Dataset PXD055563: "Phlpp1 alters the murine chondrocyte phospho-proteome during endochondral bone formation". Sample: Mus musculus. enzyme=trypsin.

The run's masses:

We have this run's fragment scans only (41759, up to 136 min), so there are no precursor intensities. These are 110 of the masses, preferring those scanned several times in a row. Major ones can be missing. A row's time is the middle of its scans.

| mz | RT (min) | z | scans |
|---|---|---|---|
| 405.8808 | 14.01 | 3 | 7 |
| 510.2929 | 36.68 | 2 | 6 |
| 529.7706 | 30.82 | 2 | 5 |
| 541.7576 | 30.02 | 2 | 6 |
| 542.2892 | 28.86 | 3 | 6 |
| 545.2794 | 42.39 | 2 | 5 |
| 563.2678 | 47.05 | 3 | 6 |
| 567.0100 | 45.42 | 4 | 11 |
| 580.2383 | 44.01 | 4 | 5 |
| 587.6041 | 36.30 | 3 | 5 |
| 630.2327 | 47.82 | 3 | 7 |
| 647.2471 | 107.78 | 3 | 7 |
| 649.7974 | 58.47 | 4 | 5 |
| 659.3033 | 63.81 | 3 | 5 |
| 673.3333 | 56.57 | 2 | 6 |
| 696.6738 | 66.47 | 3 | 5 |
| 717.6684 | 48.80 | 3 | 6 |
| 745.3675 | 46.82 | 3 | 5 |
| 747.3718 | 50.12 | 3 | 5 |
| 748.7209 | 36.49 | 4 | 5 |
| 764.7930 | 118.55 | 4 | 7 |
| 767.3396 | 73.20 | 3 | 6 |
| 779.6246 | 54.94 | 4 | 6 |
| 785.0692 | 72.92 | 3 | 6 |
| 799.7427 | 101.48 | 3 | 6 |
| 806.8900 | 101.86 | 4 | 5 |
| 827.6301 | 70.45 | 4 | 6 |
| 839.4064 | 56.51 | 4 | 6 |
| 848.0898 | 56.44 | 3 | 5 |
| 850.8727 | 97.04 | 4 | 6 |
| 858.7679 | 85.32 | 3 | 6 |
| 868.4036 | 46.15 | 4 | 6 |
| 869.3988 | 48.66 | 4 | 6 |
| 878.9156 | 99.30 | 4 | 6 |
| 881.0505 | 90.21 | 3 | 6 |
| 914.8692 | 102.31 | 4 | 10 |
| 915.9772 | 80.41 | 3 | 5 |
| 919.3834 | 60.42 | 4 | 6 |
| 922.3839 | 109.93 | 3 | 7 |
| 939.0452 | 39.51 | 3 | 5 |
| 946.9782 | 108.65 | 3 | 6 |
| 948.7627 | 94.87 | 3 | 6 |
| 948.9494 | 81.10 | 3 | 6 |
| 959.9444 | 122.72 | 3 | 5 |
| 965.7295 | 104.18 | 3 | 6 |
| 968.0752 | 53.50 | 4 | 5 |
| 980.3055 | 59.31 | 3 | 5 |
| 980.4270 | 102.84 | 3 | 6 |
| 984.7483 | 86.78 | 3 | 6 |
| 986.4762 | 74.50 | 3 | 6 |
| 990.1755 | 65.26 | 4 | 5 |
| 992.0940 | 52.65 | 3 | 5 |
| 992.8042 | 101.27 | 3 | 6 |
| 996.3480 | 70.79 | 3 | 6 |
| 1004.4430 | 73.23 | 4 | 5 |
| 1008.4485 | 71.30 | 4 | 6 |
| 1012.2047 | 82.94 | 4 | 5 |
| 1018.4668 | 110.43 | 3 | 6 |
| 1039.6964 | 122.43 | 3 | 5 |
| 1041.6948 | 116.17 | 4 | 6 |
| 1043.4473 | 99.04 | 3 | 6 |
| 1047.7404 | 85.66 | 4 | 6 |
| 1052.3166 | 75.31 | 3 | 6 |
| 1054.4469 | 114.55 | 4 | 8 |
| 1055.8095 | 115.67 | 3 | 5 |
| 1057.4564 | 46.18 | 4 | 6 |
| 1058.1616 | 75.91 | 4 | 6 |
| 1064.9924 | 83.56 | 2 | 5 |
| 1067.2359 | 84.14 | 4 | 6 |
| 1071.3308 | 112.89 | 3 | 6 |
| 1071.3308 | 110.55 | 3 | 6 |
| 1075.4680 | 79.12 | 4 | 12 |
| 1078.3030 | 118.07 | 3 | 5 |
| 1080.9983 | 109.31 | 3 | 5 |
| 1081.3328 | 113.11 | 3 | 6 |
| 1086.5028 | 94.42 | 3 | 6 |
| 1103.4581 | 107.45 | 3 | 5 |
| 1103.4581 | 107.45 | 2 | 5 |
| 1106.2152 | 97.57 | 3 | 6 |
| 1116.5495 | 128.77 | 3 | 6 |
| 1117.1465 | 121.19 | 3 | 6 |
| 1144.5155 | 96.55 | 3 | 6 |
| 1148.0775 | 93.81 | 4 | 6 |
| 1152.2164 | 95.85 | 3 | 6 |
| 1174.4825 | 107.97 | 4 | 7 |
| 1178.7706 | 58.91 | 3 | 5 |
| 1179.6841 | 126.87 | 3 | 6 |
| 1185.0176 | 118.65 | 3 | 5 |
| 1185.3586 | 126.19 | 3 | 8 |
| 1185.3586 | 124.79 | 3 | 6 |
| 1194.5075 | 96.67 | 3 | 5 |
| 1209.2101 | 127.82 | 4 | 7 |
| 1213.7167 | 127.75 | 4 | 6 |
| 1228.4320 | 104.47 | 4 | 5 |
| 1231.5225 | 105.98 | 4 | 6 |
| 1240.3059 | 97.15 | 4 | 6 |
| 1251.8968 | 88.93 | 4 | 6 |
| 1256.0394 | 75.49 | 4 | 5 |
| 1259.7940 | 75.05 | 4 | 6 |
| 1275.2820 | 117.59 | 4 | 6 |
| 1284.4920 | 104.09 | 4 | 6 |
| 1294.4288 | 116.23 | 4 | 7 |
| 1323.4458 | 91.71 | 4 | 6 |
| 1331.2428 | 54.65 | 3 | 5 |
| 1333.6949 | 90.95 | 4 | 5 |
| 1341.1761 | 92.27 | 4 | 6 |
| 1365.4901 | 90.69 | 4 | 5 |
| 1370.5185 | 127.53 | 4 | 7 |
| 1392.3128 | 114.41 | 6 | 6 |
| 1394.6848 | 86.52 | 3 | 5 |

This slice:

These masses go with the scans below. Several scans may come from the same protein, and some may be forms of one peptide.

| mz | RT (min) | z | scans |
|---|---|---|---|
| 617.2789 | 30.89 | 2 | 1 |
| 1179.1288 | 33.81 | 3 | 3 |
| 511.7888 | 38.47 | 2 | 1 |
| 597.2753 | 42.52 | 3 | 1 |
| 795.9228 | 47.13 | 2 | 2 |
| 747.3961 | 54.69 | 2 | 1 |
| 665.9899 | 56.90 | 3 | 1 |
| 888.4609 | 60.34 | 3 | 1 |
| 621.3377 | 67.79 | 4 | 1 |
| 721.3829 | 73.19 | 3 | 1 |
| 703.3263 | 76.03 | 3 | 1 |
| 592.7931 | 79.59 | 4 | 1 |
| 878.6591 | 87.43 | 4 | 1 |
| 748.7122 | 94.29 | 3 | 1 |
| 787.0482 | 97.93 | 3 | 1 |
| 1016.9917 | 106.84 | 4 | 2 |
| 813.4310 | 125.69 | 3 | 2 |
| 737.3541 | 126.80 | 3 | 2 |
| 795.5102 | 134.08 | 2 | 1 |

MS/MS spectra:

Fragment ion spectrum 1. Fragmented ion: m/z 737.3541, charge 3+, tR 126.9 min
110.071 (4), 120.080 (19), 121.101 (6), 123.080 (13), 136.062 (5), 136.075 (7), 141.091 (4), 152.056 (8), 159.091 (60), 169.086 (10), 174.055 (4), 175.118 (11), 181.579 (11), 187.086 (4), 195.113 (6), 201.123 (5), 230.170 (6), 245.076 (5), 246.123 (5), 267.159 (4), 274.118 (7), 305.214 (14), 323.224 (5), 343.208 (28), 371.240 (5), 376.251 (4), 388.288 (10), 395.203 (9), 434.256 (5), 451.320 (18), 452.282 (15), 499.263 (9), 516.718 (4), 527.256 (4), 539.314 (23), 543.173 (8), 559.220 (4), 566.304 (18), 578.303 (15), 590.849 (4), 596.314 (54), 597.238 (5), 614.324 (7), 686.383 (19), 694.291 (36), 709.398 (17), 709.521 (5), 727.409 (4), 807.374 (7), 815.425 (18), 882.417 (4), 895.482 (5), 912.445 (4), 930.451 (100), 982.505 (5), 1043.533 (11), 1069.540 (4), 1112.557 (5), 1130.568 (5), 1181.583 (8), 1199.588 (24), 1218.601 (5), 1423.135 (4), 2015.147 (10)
Marked peaks:
175.118,y1 +R
343.208,y3 +PA
597.238,y5 +SS(+79.97)
694.291,y6 +P
807.374,y7 +L
452.282,b1 +(+304.21)-F
539.314,b2 +S
686.383,b3 +F
815.425,b4 +E
930.451,b5 +D
1043.533,b6 +L
1130.568,b7 +S
499.263,y5-H3PO4
596.314,y6-H3PO4
709.398,y7-H3PO4
895.482,y8-H3PO4
982.505,y9-H3PO4
1069.540,y10-H3PO4
912.445,b5-H2O
1112.557,b7-H2O
1199.588,b8-H2O
201.123,int(LS)
245.076,int(ED)
246.123,int(SW-CO)
274.118,int(SW)
120.080,imm F
159.091,imm W
305.214,tag ion
Proposed sequence: (+304.21)-FSFEDLSSWLPSS(+79.97)PAR
Posterior probability: 85%
Runners-up: (+304.21)-FSFEDLSSWLPS(+79.97)SPAR [10%]
Localization is not certain.
Protein: Nuclear factor related to kappa B binding protein (Nfrkb, A0A1L1SSC9)

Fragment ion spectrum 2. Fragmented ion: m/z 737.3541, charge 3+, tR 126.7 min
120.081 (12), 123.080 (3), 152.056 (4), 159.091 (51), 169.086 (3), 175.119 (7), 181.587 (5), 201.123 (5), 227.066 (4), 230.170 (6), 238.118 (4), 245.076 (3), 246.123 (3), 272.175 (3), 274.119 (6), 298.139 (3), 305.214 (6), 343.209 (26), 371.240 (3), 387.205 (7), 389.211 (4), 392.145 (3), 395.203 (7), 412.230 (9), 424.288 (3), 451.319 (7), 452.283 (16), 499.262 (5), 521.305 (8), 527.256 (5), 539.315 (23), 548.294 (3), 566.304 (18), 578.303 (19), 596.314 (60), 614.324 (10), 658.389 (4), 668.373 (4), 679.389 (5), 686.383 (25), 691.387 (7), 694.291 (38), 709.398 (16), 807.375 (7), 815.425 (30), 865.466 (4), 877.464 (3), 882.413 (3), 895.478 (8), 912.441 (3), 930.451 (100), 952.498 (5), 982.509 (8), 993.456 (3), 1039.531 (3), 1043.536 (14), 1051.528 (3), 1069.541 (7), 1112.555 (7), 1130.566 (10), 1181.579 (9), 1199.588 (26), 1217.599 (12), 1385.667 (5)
Same precursor as scan 1 and at about the same time. The peaks in common include scan 1's b4, b5, b6, b7, y1, y3, y6 and y7.
Marked peaks:
175.119,y1 +R
343.209,y3 +PA
694.291,y6 +PSS(+79.97)
807.375,y7 +L
993.456,y8 +W
452.283,b1 +(+304.21)-F
539.315,b2 +S
686.383,b3 +F
815.425,b4 +E
930.451,b5 +D
1043.536,b6 +L
1130.566,b7 +S
1217.599,b8 +S
412.230,y4-H3PO4
499.262,y5-H3PO4
596.314,y6-H3PO4
709.398,y7-H3PO4
895.478,y8-H3PO4
982.509,y9-H3PO4
1069.541,y10-H3PO4
521.305,b2-H2O
668.373,b3-H2O
912.441,b5-H2O
1112.555,b7-H2O
1199.588,b8-H2O
1385.667,b9-H2O
424.288,a1
658.389,a3
201.123,int(LS)
227.066,int(ED-H2O)
245.076,int(ED)
246.123,int(SW-CO)
274.119,int(SW)
387.205,int(SWL)
392.145,int(FED)
120.081,imm F
159.091,imm W
305.214,tag ion
Proposed sequence: (+304.21)-FSFEDLSSWLPSS(+79.97)PAR
Posterior probability: 95%
Runners-up: none
Protein: Nuclear factor related to kappa B binding protein (Nfrkb, A0A1L1SSC9)

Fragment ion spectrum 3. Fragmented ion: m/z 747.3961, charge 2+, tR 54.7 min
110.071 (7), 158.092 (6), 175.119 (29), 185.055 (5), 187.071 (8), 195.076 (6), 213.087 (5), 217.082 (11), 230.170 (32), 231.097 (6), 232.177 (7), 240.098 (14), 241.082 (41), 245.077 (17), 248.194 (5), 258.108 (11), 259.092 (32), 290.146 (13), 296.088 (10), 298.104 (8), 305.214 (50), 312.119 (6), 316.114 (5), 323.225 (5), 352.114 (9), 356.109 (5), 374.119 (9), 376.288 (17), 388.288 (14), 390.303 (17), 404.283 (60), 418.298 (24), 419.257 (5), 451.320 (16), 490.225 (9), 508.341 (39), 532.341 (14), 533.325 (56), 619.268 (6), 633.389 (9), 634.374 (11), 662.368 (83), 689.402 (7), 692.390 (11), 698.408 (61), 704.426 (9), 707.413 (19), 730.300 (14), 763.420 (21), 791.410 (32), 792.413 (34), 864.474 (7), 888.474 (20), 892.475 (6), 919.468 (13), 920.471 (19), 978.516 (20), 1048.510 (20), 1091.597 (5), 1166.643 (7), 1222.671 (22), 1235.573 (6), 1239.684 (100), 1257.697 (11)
Marked peaks:
451.320,y1 +K(+304.21)
508.341,y2 +G
418.298,b1 +(+304.21)-I
532.341,b2 +N
633.389,b3 +T
704.426,b4 +A
692.390,y4-H3PO4
763.420,y5-H3PO4
864.474,y6-H3PO4
978.516,y7-H3PO4
888.474,b6-H3PO4
390.303,a1
698.408,precursor-H3PO4^2+
305.214,tag ion
Proposed sequence: (+304.21)-INTAS(+79.97)DGK(+304.21)
Posterior probability: 99%
Runners-up: none
Protein: Tyrosine-protein kinase ABL1 (Abl1, P00520)

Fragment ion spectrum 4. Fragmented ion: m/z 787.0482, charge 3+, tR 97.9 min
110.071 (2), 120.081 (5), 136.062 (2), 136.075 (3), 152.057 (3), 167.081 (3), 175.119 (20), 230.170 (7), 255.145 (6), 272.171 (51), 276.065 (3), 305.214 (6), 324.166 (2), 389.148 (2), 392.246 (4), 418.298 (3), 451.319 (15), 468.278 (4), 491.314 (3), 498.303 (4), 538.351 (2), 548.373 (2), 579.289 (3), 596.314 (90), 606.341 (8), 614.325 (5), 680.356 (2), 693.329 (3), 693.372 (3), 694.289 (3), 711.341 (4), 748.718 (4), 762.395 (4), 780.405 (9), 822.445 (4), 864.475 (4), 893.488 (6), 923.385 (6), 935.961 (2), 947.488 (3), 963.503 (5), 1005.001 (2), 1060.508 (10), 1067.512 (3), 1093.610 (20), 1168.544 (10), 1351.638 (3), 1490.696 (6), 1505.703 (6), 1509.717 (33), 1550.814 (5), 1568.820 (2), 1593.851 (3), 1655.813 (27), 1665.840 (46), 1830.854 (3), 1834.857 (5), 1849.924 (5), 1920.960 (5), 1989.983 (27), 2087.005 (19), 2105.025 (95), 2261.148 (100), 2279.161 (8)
Marked peaks:
175.119,y1 +R
272.171,y2 +P
694.289,y6
392.246,b1 +(+304.21)-S
491.314,b2 +V
606.341,b3 +D
693.372,b4 +S
780.405,b5 +S
893.488,b6 +L
1168.544,b8 +C(+57.02)D
1550.814,b11 +LLR
1665.840,b12 +D
1849.924,b14 +PS
1920.960,b15 +A
255.145,y2-NH3
596.314,y6-H3PO4
711.341,y7-H3PO4
1093.610,y10-H3PO4
1655.813,y15-H3PO4
762.395,b5-H2O
1989.983,b16-H3PO4
276.065,int(C(+57.02)D)
389.148,int(LC(+57.02)D)
498.303,int(DLLR)
305.214,tag ion
Proposed sequence: (+304.21)-SVDSSLC(+57.02)DLLRDPSAS(+79.97)PR
Posterior probability: 95%
Runners-up: none
Protein: Rho guanine nucleotide exchange factor 10 (Arhgef10, Q8C033)

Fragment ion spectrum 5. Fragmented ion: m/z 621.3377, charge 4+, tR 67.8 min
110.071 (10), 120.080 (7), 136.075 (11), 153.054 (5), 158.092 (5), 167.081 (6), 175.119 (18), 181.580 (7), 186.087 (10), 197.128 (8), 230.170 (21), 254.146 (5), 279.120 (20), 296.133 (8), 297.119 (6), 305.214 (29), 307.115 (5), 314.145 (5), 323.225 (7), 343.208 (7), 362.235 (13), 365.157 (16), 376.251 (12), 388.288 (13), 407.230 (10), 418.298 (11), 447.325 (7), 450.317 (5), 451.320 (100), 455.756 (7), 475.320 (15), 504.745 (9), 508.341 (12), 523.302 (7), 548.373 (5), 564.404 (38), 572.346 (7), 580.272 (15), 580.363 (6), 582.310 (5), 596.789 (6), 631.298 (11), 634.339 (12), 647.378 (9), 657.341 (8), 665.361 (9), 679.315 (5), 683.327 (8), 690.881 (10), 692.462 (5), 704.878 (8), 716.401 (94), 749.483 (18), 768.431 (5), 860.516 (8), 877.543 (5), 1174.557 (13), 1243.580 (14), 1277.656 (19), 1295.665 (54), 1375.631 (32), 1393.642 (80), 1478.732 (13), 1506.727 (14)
Marked peaks:
451.320,y1 +K(+304.21)
564.404,y2 +I
692.462,y3 +Q
749.483,y4 +G
877.543,y5 +Q
376.251,b1 +(+304.21)-A
647.378,b3 +RD
504.745,b6^2+ +S(+79.97)PP
596.789,b8^2+ +PS
1393.642,b10 +SN
1506.727,b11 +I
860.516,y5-NH3
716.401,b4-H3PO4
407.230,b5-H3PO4^2+
455.756,b6-H3PO4^2+
1174.557,b8-H2O
631.298,b9-H2O^2+
1295.665,b10-H3PO4
1375.631,b10-H2O
704.878,b11-H3PO4^2+
1478.732,a11
158.092,int(QG-CO)
186.087,int(QG)
314.145,int(QGQ)
580.272,int(PPPSSN)
305.214,tag ion
Proposed sequence: (+304.21)-ARDS(+79.97)PPPSSNIVQGQIK(+304.21)
Posterior probability: 99%
Runners-up: none
Protein: WD repeat-containing protein 7 (Wdr7, Q920I9)

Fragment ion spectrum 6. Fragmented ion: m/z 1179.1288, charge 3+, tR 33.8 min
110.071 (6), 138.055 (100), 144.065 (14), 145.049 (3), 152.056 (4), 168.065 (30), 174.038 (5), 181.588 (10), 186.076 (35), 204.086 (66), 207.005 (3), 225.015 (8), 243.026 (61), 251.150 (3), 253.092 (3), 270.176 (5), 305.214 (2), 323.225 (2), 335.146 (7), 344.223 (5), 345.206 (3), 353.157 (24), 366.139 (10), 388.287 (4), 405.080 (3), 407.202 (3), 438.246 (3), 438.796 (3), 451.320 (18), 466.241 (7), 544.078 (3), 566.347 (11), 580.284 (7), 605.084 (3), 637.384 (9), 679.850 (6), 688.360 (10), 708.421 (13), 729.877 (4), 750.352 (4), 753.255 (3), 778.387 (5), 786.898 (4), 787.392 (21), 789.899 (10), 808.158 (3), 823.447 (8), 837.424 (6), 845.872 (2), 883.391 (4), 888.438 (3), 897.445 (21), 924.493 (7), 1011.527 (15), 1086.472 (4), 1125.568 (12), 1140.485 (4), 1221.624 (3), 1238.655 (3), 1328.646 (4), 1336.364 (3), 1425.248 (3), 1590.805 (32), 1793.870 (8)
Marked peaks: none
Proposed sequence: no peptide assigned

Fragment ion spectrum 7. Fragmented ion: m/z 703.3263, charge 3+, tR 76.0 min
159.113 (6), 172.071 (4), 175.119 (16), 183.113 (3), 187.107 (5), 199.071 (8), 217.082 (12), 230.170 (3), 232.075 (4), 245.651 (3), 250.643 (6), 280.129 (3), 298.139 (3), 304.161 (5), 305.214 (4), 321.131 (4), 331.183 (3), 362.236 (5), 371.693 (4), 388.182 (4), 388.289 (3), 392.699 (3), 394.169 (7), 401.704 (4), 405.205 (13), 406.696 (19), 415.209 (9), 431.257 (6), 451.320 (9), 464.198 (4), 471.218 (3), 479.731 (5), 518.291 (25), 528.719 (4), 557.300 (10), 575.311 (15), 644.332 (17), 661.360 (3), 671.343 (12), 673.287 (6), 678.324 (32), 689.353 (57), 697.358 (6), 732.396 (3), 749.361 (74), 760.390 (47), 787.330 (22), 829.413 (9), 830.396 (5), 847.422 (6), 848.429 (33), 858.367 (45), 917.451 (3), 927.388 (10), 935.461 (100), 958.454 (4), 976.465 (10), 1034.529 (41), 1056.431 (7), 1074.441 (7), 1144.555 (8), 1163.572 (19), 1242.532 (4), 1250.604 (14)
Marked peaks:
175.119,y1 +R
304.161,y2 +E
405.205,y3 +T
518.291,y4 +L
678.324,y5 +C(+57.02)
749.361,y6 +A
848.429,y7 +V
935.461,y8 +S
1034.529,y9 +V
1163.572,y10 +E
1250.604,y11 +S
362.236,b1 +(+304.21)-G
673.287,b4 +S(+79.97)SG
787.330,b5 +N
858.367,b6 +A
1074.441,b8 +SE
388.182,y3-NH3
250.643,y4-H2O^2+
917.451,y8-H2O
431.257,b2-H3PO4
575.311,b4-H3PO4
689.353,b5-H3PO4
760.390,b6-H3PO4
847.422,b7-H3PO4
927.388,b7-H2O
976.465,b8-H3PO4
1056.431,b8-H2O
1242.532,b10-H2O
159.113,int(VS-CO)
172.071,int(GN)
187.107,int(VS)
199.071,int(SE-H2O)
217.082,int(SE)
232.075,int(AC(+57.02))
305.214,tag ion
Proposed sequence: (+304.21)-GS(+79.97)SGNASEVSVAC(+57.02)LTER
Posterior probability: 75%
Runners-up: (+304.21)-GSS(+79.97)GNASEVSVAC(+57.02)LTER [20%]
Localization is not certain.
Protein: Cytospin-A (Specc1l, Q2KN98)

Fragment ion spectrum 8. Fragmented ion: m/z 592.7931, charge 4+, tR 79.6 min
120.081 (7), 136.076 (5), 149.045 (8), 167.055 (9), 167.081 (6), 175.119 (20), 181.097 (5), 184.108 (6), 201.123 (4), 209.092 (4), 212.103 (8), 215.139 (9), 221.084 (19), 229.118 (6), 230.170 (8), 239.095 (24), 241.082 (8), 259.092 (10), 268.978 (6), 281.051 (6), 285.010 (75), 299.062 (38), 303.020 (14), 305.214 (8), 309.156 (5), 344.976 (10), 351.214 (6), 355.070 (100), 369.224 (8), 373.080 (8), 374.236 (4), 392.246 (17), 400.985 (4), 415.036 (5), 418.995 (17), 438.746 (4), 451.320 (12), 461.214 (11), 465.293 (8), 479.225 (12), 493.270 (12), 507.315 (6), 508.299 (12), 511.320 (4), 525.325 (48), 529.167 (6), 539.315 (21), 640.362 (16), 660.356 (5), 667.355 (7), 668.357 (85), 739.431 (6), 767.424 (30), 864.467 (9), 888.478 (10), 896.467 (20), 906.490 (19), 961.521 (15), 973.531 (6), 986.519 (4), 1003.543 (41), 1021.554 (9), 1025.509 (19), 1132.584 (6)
Marked peaks:
175.119,y1 +R
525.325,y4 +PPR
392.246,b1 +(+304.21)-S
539.315,b2 +F
668.357,b3 +E
767.424,b4 +V
896.467,b5 +E
1025.509,b6 +E
507.315,y4-H2O
508.299,y4-NH3
906.490,y8-H3PO4
1003.543,y9-H3PO4
1132.584,y10-H3PO4
511.320,a2
640.362,a3
739.431,a4
309.156,int(PPN)
351.214,int(PPR)
120.081,imm F
305.214,tag ion
Proposed sequence: (+304.21)-SFEVEEIEPPNST(+79.97)PPRR
Posterior probability: 65%
Runners-up: (+304.21)-SFEVEEIEPPNS(+79.97)TPPRR [35%]
Localization is not certain.
Protein: Septin-9 (Septin9, Q80UG5)

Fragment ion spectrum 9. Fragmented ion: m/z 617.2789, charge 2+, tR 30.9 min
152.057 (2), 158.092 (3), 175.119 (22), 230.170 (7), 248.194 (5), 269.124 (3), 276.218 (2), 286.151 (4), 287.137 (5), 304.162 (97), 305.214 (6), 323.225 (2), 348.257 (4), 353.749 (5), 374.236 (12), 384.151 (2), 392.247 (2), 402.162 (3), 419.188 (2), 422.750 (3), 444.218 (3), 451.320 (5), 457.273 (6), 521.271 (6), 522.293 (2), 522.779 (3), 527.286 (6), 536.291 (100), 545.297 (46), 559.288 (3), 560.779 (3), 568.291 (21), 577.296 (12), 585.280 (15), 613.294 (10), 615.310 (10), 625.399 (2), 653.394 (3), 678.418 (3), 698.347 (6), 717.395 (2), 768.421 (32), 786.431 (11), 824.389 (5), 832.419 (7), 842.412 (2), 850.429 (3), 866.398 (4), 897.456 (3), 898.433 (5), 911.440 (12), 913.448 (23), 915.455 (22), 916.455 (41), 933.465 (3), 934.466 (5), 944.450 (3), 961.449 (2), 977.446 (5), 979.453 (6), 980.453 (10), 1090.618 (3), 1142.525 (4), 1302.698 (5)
Marked peaks:
175.119,y1 +R
304.162,y2 +E
419.188,y3 +D
615.310,y5 +PV
158.092,y1-NH3
286.151,y2-H2O
287.137,y2-NH3
402.162,y3-NH3
698.347,y6-CH4SO
521.271,b2-H3PO4
717.395,b4-H3PO4
832.419,b5-H3PO4
866.398,b5-CH4SO
961.449,b6-H3PO4
444.218,a1
568.291,precursor-H3PO4^2+
585.280,precursor-CH4SO^2+
305.214,tag ion
Proposed sequence: (+304.21)-S(+79.97)M(+15.99)PVDER
Posterior probability: 99%
Runners-up: none
Protein: GTP-binding protein RAD (Rrad, O88667)

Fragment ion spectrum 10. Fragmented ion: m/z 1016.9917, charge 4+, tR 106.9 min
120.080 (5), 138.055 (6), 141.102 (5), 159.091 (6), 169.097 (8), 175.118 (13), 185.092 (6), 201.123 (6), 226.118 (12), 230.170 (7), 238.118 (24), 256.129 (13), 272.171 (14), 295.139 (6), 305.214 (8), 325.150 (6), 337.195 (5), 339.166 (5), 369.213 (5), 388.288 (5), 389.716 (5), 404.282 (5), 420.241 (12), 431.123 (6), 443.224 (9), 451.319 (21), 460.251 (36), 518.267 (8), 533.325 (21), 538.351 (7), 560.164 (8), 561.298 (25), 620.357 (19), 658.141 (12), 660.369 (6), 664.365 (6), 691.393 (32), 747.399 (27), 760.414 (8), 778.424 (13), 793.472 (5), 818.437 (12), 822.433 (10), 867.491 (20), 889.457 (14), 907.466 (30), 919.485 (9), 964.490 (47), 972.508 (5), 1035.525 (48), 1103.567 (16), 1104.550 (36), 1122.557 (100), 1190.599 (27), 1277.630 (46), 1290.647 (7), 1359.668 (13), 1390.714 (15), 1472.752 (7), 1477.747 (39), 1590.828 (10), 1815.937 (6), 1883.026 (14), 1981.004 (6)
Marked peaks:
175.118,y1 +R
460.251,y4 +PST
561.298,y5 +T
660.369,y6 +V
747.399,y7 +S
818.437,y8 +A
919.485,y9 +T
1103.567,y11 +SP
1190.599,y12 +S
1277.630,y13 +S
1390.714,y14 +L
1477.747,y15 +S
1590.828,y16 +L
1815.937,y18 +PQ
420.241,b1 +(+304.21)-D
533.325,b2 +I
620.357,b3 +S
691.393,b4 +A
778.424,b5 +S
907.466,b6 +E
964.490,b7 +G
1035.525,b8 +A
1122.557,b9 +S
1290.647,b11 +PA
443.224,y4-NH3
760.414,b5-H2O
889.457,b6-H2O
1104.550,b9-H2O
1359.668,b12-H2O
1472.752,b13-H2O
141.102,int(PA-CO)
169.097,int(PA)
185.092,int(SP)
201.123,int(IS)
226.118,int(PQ)
238.118,int(ASP-H2O)
256.129,int(ASP)
369.213,int(PASL)
305.214,tag ion
Proposed sequence: (+304.21)-DISASEGASPASLMAMGTTS(+79.97)PQLSLSSSPTASVTPSTR
Posterior probability: 50%
Runners-up: (+304.21)-DISASEGASPAS(+79.97)LMAMGTTSPQLSLSSSPTASVTPSTR [35%]; (+304.21)-DISASEGASPASLMAMGT(+79.97)TSPQLSLSSSPTASVTPSTR [5%]; (+304.21)-DISASEGASPASLMAMGTT(+79.97)SPQLSLSSSPTASVTPSTR [5%]
Localization is not certain.
Protein: Cytospin-A (Specc1l, Q2KN98)

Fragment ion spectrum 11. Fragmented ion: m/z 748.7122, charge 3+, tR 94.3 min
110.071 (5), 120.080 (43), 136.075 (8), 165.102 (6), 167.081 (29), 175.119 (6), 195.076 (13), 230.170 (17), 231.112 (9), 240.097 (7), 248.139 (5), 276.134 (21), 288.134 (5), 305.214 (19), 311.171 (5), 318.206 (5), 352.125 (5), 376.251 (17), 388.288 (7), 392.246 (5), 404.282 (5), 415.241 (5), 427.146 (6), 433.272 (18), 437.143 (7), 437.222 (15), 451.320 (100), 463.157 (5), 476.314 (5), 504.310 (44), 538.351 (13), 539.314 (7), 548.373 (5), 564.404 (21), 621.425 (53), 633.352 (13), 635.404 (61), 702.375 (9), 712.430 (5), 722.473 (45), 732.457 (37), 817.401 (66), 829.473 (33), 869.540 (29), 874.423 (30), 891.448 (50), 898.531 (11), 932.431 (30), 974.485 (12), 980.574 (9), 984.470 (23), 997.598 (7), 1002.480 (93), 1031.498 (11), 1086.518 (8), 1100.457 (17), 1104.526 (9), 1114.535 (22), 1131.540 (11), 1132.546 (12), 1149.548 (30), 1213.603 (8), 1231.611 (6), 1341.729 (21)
Marked peaks:
451.320,y1 +K(+304.21)
564.404,y2 +I
621.425,y3 +G
722.473,y4 +T
869.540,y5 +F
997.598,y6 +Q
376.251,b1 +(+304.21)-A
433.272,b2 +G
504.310,b3 +A
633.352,b4 +E
1100.457,b8
980.574,y6-NH3
702.375,b5-H3PO4
817.401,b6-H3PO4
874.423,b7-H3PO4
1002.480,b8-H3PO4
1149.548,b9-H3PO4
476.314,a3
248.139,int(QF-CO)
276.134,int(QF)
120.080,imm F
305.214,tag ion
Proposed sequence: (+304.21)-AGAES(+79.97)DGQFQFTGIK(+304.21)
Posterior probability: 99%
Runners-up: none
Protein: ATP synthase F(0) complex subunit k, mitochondrial (Atp5mk, Q78IK2)

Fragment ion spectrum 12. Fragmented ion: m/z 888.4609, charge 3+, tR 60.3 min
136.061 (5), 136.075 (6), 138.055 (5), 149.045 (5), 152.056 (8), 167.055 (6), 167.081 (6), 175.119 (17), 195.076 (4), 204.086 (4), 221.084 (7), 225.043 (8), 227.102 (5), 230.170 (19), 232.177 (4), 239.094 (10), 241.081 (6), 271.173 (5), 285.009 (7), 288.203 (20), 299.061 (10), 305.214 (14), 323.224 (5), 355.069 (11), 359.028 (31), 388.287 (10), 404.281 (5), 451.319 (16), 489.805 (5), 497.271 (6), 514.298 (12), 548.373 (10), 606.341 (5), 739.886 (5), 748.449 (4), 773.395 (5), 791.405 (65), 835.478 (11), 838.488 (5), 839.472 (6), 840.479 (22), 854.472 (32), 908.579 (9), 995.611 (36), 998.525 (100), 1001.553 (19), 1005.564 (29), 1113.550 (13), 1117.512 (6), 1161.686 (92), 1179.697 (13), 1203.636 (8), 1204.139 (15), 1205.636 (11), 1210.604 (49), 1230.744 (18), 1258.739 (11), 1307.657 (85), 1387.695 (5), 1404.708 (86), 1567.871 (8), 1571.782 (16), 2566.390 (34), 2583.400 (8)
Marked peaks:
175.119,y1 +R
288.203,y2 +I
514.298,y4 +PE
854.472,y8
998.525,y10 +GS
1113.550,y11 +D
1210.604,y12 +P
1307.657,y13 +P
1404.708,y14 +P
908.579,b3 +(+304.21)-GNK(+304.21)
995.611,b4 +S
271.173,y2-NH3
497.271,y4-NH3
1387.695,y14-NH3
1161.686,b6-H3PO4
1258.739,b7-H3PO4
1567.871,b10-H3PO4
227.102,int(PE)
305.214,tag ion
Proposed sequence: (+304.21)-GNK(+304.21)SPS(+79.97)PPPDGSPAATPEIR
Posterior probability: 95%
Runners-up: none
Protein: Myc box-dependent-interacting protein 1 (Bin1, O08539)

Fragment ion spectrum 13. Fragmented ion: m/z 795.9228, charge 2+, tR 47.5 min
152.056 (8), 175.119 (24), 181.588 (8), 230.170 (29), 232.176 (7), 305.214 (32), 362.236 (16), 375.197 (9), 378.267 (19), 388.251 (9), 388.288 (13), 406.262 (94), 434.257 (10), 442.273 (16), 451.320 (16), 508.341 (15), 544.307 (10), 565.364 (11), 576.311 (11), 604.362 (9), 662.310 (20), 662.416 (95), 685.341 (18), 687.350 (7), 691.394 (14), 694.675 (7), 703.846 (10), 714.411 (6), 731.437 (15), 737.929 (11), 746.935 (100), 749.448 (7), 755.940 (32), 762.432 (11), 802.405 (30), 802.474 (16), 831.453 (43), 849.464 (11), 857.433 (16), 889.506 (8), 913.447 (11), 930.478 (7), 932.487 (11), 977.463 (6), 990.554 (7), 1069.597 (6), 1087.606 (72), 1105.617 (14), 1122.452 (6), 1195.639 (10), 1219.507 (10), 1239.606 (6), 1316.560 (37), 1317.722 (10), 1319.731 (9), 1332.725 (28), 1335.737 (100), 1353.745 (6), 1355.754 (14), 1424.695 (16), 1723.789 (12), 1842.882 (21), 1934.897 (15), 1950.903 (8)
Marked peaks:
451.320,y1 +K(+304.21)
508.341,y2 +G
565.364,y3 +G
662.416,y4 +P
406.262,b1 +(+304.21)-T
604.362,b3 +PT
691.394,b4 +S
762.432,b5 +A
731.437,y5-H3PO4
802.474,y6-H3PO4
889.506,y7-H3PO4
990.554,y8-H3PO4
1087.606,y9-H3PO4
544.307,y9-H3PO4^2+
831.453,b6-H3PO4
378.267,a1
746.935,precursor-H3PO4^2+
305.214,tag ion
Proposed sequence: (+304.21)-TPTSAS(+79.97)PGGK(+304.21)
Posterior probability: 99%
Runners-up: none
Protein: MKI67 FHA domain-interacting nucleolar phosphoprotein (Nifk, Q91VE6)

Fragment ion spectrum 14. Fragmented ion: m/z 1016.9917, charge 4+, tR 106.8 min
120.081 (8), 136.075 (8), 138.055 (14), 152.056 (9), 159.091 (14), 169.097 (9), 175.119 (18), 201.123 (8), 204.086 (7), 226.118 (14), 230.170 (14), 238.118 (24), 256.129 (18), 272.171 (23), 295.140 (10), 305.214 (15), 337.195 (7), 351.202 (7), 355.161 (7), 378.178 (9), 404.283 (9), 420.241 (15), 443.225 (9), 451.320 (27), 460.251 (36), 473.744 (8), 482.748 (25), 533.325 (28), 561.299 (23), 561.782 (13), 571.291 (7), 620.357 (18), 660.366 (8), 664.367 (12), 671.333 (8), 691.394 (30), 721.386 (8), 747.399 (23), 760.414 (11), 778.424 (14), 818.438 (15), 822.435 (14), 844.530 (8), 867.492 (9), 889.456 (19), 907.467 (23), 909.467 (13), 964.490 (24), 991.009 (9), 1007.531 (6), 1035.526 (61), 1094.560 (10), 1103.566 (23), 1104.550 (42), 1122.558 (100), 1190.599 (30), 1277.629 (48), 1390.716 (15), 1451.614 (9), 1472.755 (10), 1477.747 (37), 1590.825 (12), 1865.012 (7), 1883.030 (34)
Marked peaks:
175.119,y1 +R
460.251,y4 +PST
561.299,y5 +T
660.366,y6 +V
747.399,y7 +S
818.438,y8 +A
1103.566,y11 +SPT
1190.599,y12 +S
1277.629,y13 +S
1390.716,y14 +L
1477.747,y15 +S
1590.825,y16 +L
420.241,b1 +(+304.21)-D
533.325,b2 +I
620.357,b3 +S
691.394,b4 +A
778.424,b5 +S
907.467,b6 +E
964.490,b7 +G
1035.526,b8 +A
1122.558,b9 +S
443.225,y4-NH3
760.414,b5-H2O
889.456,b6-H2O
1104.550,b9-H2O
1472.755,b13-H2O
1007.531,a8
1094.560,a9
169.097,int(PA)
201.123,int(IS)
226.118,int(PQ)
238.118,int(ASP-H2O)
256.129,int(ASP)
571.291,int(PASLMA)
305.214,tag ion
Proposed sequence: (+304.21)-DISASEGASPASLMAMGTTS(+79.97)PQLSLSSSPTASVTPSTR
Posterior probability: 50%
Runners-up: (+304.21)-DISASEGASPAS(+79.97)LMAMGTTSPQLSLSSSPTASVTPSTR [35%]; (+304.21)-DISASEGASPASLMAMGTT(+79.97)SPQLSLSSSPTASVTPSTR [5%]; (+304.21)-DISASEGASPASLMAMGT(+79.97)TSPQLSLSSSPTASVTPSTR [5%]
Localization is not certain.
Protein: Cytospin-A (Specc1l, Q2KN98)

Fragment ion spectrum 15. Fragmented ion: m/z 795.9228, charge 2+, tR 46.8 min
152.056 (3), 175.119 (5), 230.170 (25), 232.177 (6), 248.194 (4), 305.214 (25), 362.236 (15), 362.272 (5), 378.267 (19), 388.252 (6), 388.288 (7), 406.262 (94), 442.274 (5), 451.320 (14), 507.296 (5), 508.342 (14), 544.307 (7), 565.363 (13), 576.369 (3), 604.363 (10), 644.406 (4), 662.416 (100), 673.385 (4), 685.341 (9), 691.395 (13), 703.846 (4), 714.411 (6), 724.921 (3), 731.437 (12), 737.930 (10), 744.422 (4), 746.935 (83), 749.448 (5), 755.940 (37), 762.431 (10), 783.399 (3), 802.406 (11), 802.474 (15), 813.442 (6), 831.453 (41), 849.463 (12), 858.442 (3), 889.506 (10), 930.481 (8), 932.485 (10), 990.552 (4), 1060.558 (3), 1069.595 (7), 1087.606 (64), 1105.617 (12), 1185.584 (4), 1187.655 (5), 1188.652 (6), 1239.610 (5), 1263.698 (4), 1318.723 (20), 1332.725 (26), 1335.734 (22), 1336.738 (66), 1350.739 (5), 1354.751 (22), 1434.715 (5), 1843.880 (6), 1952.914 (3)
The same precursor as scan 13. Recurring here: that scan's b1, b3, b4, b5, y1, y2, y3 and y4.
Marked peaks:
451.320,y1 +K(+304.21)
508.342,y2 +G
565.363,y3 +G
662.416,y4 +P
1185.584,y9
406.262,b1 +(+304.21)-T
604.363,b3 +PT
691.395,b4 +S
762.431,b5 +A
644.406,y4-H2O
731.437,y5-H3PO4
802.474,y6-H3PO4
889.506,y7-H3PO4
990.552,y8-H3PO4
1087.606,y9-H3PO4
544.307,y9-H3PO4^2+
673.385,b4-H2O
744.422,b5-H2O
831.453,b6-H3PO4
378.267,a1
576.369,a3
746.935,precursor-H3PO4^2+
305.214,tag ion
Proposed sequence: (+304.21)-TPTSAS(+79.97)PGGK(+304.21)
Posterior probability: 99%
Runners-up: none
Protein: MKI67 FHA domain-interacting nucleolar phosphoprotein (Nifk, Q91VE6)

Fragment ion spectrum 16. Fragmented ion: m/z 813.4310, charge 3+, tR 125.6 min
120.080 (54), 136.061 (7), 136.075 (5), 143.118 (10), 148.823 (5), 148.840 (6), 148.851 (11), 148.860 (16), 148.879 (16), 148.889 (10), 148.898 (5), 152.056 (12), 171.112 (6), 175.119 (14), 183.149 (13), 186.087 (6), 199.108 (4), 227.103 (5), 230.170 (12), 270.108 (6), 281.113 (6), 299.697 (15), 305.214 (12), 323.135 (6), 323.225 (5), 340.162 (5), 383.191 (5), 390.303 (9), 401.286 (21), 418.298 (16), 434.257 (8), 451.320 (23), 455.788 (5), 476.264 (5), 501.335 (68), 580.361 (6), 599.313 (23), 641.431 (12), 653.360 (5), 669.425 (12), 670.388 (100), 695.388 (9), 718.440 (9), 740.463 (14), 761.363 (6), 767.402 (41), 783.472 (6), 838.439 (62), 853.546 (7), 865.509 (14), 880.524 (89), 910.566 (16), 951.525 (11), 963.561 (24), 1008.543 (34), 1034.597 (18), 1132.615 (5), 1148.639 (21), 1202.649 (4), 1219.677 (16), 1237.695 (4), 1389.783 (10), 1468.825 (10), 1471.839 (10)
Marked peaks:
175.119,y1 +R
401.286,y3 +LL
670.388,y6 +PGD
783.472,y7 +I
880.524,y8 +P
418.298,b1 +(+304.21)-L
599.313,b2 +T(+79.97)
767.402,b4 +PA
838.439,b5 +A
951.525,b6 +I
1008.543,b7 +G
653.360,y6-NH3
963.561,y9-H3PO4
1034.597,y10-H3PO4
1148.639,y11-H3PO4
1219.677,y12-H3PO4
1389.783,y14-H3PO4
695.388,y14-H3PO4^2+
501.335,b2-H3PO4
669.425,b4-H3PO4
740.463,b5-H3PO4
853.546,b6-H3PO4
910.566,b7-H3PO4
390.303,a1
143.118,int(IG-CO)
171.112,int(IG)
186.087,int(AN)
270.108,int(PGD)
383.191,int(IPGD)
305.214,tag ion
Proposed sequence: (+304.21)-LT(+79.97)PAAIGIANAT(+79.97)PIPGDLLR
Posterior probability: 99%
Runners-up: none
Protein: Tau-tubulin kinase 2 (Ttbk2, Q3UVR3)

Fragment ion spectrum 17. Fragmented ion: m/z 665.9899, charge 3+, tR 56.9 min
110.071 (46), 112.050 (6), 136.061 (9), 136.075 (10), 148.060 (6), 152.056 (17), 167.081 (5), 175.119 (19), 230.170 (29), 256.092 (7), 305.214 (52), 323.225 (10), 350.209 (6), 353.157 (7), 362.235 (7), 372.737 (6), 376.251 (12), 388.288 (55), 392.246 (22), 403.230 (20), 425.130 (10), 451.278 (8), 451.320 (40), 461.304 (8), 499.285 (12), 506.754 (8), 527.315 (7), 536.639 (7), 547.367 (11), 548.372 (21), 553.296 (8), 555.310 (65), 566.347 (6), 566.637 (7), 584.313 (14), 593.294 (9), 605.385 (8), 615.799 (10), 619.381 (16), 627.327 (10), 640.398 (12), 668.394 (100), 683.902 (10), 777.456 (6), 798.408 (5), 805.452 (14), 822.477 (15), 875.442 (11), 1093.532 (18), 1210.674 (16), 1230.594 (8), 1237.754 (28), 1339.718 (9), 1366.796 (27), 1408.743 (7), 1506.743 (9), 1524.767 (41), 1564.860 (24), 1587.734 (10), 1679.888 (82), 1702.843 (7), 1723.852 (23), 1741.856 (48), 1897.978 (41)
Marked peaks:
148.060,y1 +E
392.246,b1 +(+304.21)-S
555.310,b2 +Y
668.394,b3 +L
805.452,b4 +H
403.230,b4^2+
1237.754,b5 +K(+304.21)
619.381,b5^2+
1366.796,b6 +E
683.902,b6^2+
1093.532,y7-H3PO4
1230.594,y8-H3PO4
615.799,y8-H3PO4^2+
1506.743,y10-H3PO4
1564.860,b8-H3PO4
1679.888,b9-H3PO4
527.315,a2
640.398,a3
777.456,a4
110.071,imm H
136.075,imm Y
305.214,tag ion
Proposed sequence: (+304.21)-SYLHK(+304.21)EES(+79.97)DAE
Posterior probability: 99%
Runners-up: none
Protein: Cyclin-dependent kinase 4 (Cdk4, P30285)

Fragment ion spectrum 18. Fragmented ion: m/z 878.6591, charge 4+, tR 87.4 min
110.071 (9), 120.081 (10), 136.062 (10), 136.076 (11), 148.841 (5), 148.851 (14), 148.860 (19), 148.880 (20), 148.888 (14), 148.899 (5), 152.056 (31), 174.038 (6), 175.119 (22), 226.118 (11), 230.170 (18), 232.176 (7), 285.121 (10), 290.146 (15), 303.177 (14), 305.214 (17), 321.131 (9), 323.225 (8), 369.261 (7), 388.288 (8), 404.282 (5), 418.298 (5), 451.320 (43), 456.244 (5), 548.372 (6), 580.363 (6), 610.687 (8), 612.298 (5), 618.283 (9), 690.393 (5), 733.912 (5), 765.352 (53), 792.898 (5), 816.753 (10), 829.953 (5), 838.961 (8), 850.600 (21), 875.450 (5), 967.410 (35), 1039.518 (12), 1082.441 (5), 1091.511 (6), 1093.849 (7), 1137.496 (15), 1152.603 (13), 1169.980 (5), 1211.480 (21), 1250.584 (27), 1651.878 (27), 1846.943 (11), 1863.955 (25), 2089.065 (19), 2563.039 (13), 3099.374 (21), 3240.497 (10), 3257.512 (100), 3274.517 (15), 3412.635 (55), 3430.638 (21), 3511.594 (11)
Marked peaks:
175.119,y1 +R
303.177,y2 +Q
618.283,y5 +GEE
765.352,y6 +F
967.410,y8 +SD
1082.441,y9 +D
1211.480,y10 +E
369.261,b1^2+ +(+304.21)-K(+304.21)
850.600,b2 +L
3511.594,precursor
120.081,imm F
305.214,tag ion
Proposed sequence: (+304.21)-K(+304.21)LPELNWRS(+79.97)DEEDEDSDFGEEQR
Posterior probability: 90%
Runners-up: none
Protein: Glycerol-3-phosphate acyltransferase 1, mitochondrial (Gpam, Q61586)

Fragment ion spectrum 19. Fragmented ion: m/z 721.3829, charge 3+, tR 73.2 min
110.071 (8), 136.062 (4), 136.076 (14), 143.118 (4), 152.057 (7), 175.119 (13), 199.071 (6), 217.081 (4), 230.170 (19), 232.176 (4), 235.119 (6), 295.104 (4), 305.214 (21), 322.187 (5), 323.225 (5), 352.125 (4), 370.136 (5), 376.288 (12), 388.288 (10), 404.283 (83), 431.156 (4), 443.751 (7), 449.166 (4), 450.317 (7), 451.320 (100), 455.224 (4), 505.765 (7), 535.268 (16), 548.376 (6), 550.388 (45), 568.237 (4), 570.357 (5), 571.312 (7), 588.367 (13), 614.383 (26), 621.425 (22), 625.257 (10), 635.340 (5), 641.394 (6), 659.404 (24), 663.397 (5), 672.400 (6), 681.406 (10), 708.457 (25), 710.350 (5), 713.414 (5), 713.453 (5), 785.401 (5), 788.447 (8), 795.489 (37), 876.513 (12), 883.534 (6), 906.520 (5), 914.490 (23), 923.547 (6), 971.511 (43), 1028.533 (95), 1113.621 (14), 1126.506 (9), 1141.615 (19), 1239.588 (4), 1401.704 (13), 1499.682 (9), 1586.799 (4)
Marked peaks:
451.320,y1 +K(+304.21)
550.388,y2 +V
621.425,y3 +A
708.457,y4 +S
795.489,y5 +S
923.547,y6 +Q
404.283,b1 +(+304.21)-V
588.367,b3 +PS
659.404,b4 +A
788.447,b5 +E
1126.506,b9
1239.588,b10 +L
906.520,y6-NH3
570.357,b3-H2O
641.394,b4-H2O
914.490,b7-H3PO4
971.511,b8-H3PO4
1028.533,b9-H3PO4
1141.615,b10-H3PO4
376.288,a1
305.214,tag ion
Proposed sequence: (+304.21)-VPSAES(+79.97)GGGLQSSAVK(+304.21)
Posterior probability: 99%
Runners-up: none
Protein: MICOS complex subunit Mic25 (Chchd6, Q91VN4)

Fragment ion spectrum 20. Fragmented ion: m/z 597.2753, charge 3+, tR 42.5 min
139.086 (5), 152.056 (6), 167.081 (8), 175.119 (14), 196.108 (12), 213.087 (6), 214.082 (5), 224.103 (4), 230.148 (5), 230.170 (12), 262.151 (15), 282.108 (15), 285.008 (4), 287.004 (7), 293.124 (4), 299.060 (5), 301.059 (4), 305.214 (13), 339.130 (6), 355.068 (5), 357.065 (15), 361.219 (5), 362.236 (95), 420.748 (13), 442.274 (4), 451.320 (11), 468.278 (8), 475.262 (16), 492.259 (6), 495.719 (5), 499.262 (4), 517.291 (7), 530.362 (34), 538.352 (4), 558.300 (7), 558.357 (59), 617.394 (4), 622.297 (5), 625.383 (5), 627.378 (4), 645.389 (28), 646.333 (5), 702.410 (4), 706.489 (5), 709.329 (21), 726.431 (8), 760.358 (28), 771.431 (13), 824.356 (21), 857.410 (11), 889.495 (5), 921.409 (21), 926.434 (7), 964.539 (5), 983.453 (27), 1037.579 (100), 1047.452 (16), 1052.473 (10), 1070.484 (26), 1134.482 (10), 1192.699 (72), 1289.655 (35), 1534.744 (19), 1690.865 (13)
Marked peaks:
175.119,y1 +R
262.151,y2 +S
361.219,y3 +V
475.262,y4 +N
622.297,y5 +M(+15.99)
709.329,y6 +S
824.356,y7 +D
921.409,y8 +P
362.236,b1 +(+304.21)-G
558.357,b3 +PV
645.389,b4 +S
702.410,b5 +G
558.300,y5-CH4SO
760.358,y7-CH4SO
857.410,y8-CH4SO
495.719,y9-H3PO4^2+
1047.452,y10-H3PO4
1134.482,y11-H3PO4
627.378,b4-H2O
771.431,b6-H3PO4
530.362,a3
617.394,a4
305.214,tag ion
Proposed sequence: (+304.21)-GPVSGS(+79.97)PDSM(+15.99)NVSR
Posterior probability: 99%
Runners-up: none
Protein: Inhibitor of nuclear factor kappa-B kinase subunit beta (Ikbkb, O88351)

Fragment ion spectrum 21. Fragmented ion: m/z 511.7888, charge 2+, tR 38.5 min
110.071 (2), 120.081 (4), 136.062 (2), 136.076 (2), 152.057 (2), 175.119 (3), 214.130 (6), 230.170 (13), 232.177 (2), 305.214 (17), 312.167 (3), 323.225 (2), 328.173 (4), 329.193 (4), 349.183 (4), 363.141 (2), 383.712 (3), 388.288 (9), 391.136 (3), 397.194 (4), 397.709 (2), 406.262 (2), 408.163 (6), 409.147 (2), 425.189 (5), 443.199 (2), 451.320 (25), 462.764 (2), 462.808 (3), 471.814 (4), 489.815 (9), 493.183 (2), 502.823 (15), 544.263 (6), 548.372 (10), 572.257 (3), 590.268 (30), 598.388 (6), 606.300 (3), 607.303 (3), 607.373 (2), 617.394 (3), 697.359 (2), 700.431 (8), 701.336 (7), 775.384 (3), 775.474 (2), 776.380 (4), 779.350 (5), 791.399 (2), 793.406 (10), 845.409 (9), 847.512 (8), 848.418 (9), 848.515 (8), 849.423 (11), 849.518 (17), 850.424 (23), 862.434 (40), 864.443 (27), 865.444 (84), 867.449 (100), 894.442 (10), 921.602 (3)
Marked peaks: none
Proposed sequence: not identified

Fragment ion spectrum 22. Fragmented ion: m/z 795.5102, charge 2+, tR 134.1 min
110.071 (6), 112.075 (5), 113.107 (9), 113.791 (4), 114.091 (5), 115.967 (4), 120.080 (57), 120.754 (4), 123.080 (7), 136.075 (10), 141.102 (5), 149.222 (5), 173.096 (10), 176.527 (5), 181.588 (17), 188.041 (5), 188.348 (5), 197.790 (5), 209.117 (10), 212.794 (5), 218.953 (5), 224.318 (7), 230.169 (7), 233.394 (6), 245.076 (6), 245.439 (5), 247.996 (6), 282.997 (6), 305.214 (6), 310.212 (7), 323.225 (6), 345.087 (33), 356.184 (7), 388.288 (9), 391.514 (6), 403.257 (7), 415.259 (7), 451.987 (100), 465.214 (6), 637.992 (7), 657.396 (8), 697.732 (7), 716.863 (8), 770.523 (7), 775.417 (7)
Marked peaks: none
Proposed sequence: unidentified

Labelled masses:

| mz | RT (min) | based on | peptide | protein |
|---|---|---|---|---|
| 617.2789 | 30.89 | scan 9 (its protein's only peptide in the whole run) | (+304.21)-S(+79.97)M(+15.99)PVDER | Rrad (rests on one peptide) |
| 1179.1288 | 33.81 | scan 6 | unlabelled | - |
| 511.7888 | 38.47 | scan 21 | unlabelled | - |
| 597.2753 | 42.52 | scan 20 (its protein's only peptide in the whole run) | (+304.21)-GPVSGS(+79.97)PDSM(+15.99)NVSR | Ikbkb (rests on one peptide) |
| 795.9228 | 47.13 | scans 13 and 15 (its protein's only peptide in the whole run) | (+304.21)-TPTSAS(+79.97)PGGK(+304.21) | Nifk (rests on one peptide) |
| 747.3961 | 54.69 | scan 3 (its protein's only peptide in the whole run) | (+304.21)-INTAS(+79.97)DGK(+304.21) | Abl1 (rests on one peptide) |
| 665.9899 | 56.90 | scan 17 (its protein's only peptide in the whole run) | (+304.21)-SYLHK(+304.21)EES(+79.97)DAE | Cdk4 (rests on one peptide) |
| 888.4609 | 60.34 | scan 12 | (+304.21)-GNK(+304.21)SPS(+79.97)PPPDGSPAATPEIR | Bin1 |
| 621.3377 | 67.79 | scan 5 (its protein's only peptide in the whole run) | (+304.21)-ARDS(+79.97)PPPSSNIVQGQIK(+304.21) | Wdr7 (rests on one peptide) |
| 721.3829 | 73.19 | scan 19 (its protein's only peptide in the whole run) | (+304.21)-VPSAES(+79.97)GGGLQSSAVK(+304.21) | Chchd6 (rests on one peptide) |
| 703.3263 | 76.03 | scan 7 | (+304.21)-GS(+79.97)SGNASEVSVAC(+57.02)LTER (site uncertain) | Specc1l |
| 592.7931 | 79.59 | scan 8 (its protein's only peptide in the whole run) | (+304.21)-SFEVEEIEPPNST(+79.97)PPRR (site uncertain) | Septin9 (rests on one peptide) |
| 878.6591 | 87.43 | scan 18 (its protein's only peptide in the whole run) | (+304.21)-K(+304.21)LPELNWRS(+79.97)DEEDEDSDFGEEQR | Gpam (rests on one peptide) |
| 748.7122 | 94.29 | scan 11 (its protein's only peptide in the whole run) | (+304.21)-AGAES(+79.97)DGQFQFTGIK(+304.21) | Atp5mk (rests on one peptide) |
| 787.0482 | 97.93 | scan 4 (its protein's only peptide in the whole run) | (+304.21)-SVDSSLC(+57.02)DLLRDPSAS(+79.97)PR | Arhgef10 (rests on one peptide) |
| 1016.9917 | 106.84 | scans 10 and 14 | (+304.21)-DISASEGASPASLMAMGTTS(+79.97)PQLSLSSSPTASVTPSTR (site uncertain) | Specc1l |
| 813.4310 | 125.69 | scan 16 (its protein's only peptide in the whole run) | (+304.21)-LT(+79.97)PAAIGIANAT(+79.97)PIPGDLLR | Ttbk2 (rests on one peptide) |
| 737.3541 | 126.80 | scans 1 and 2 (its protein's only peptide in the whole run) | (+304.21)-FSFEDLSSWLPSS(+79.97)PAR | Nfrkb (rests on one peptide) |
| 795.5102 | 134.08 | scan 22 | unlabelled | - |

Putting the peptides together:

- Scans 7, 10 and 14: 2 peptides of Cytospin-A (Specc1l, Q2KN98). These scans cover residues 384-400 and 955-992 of its 1118 residues.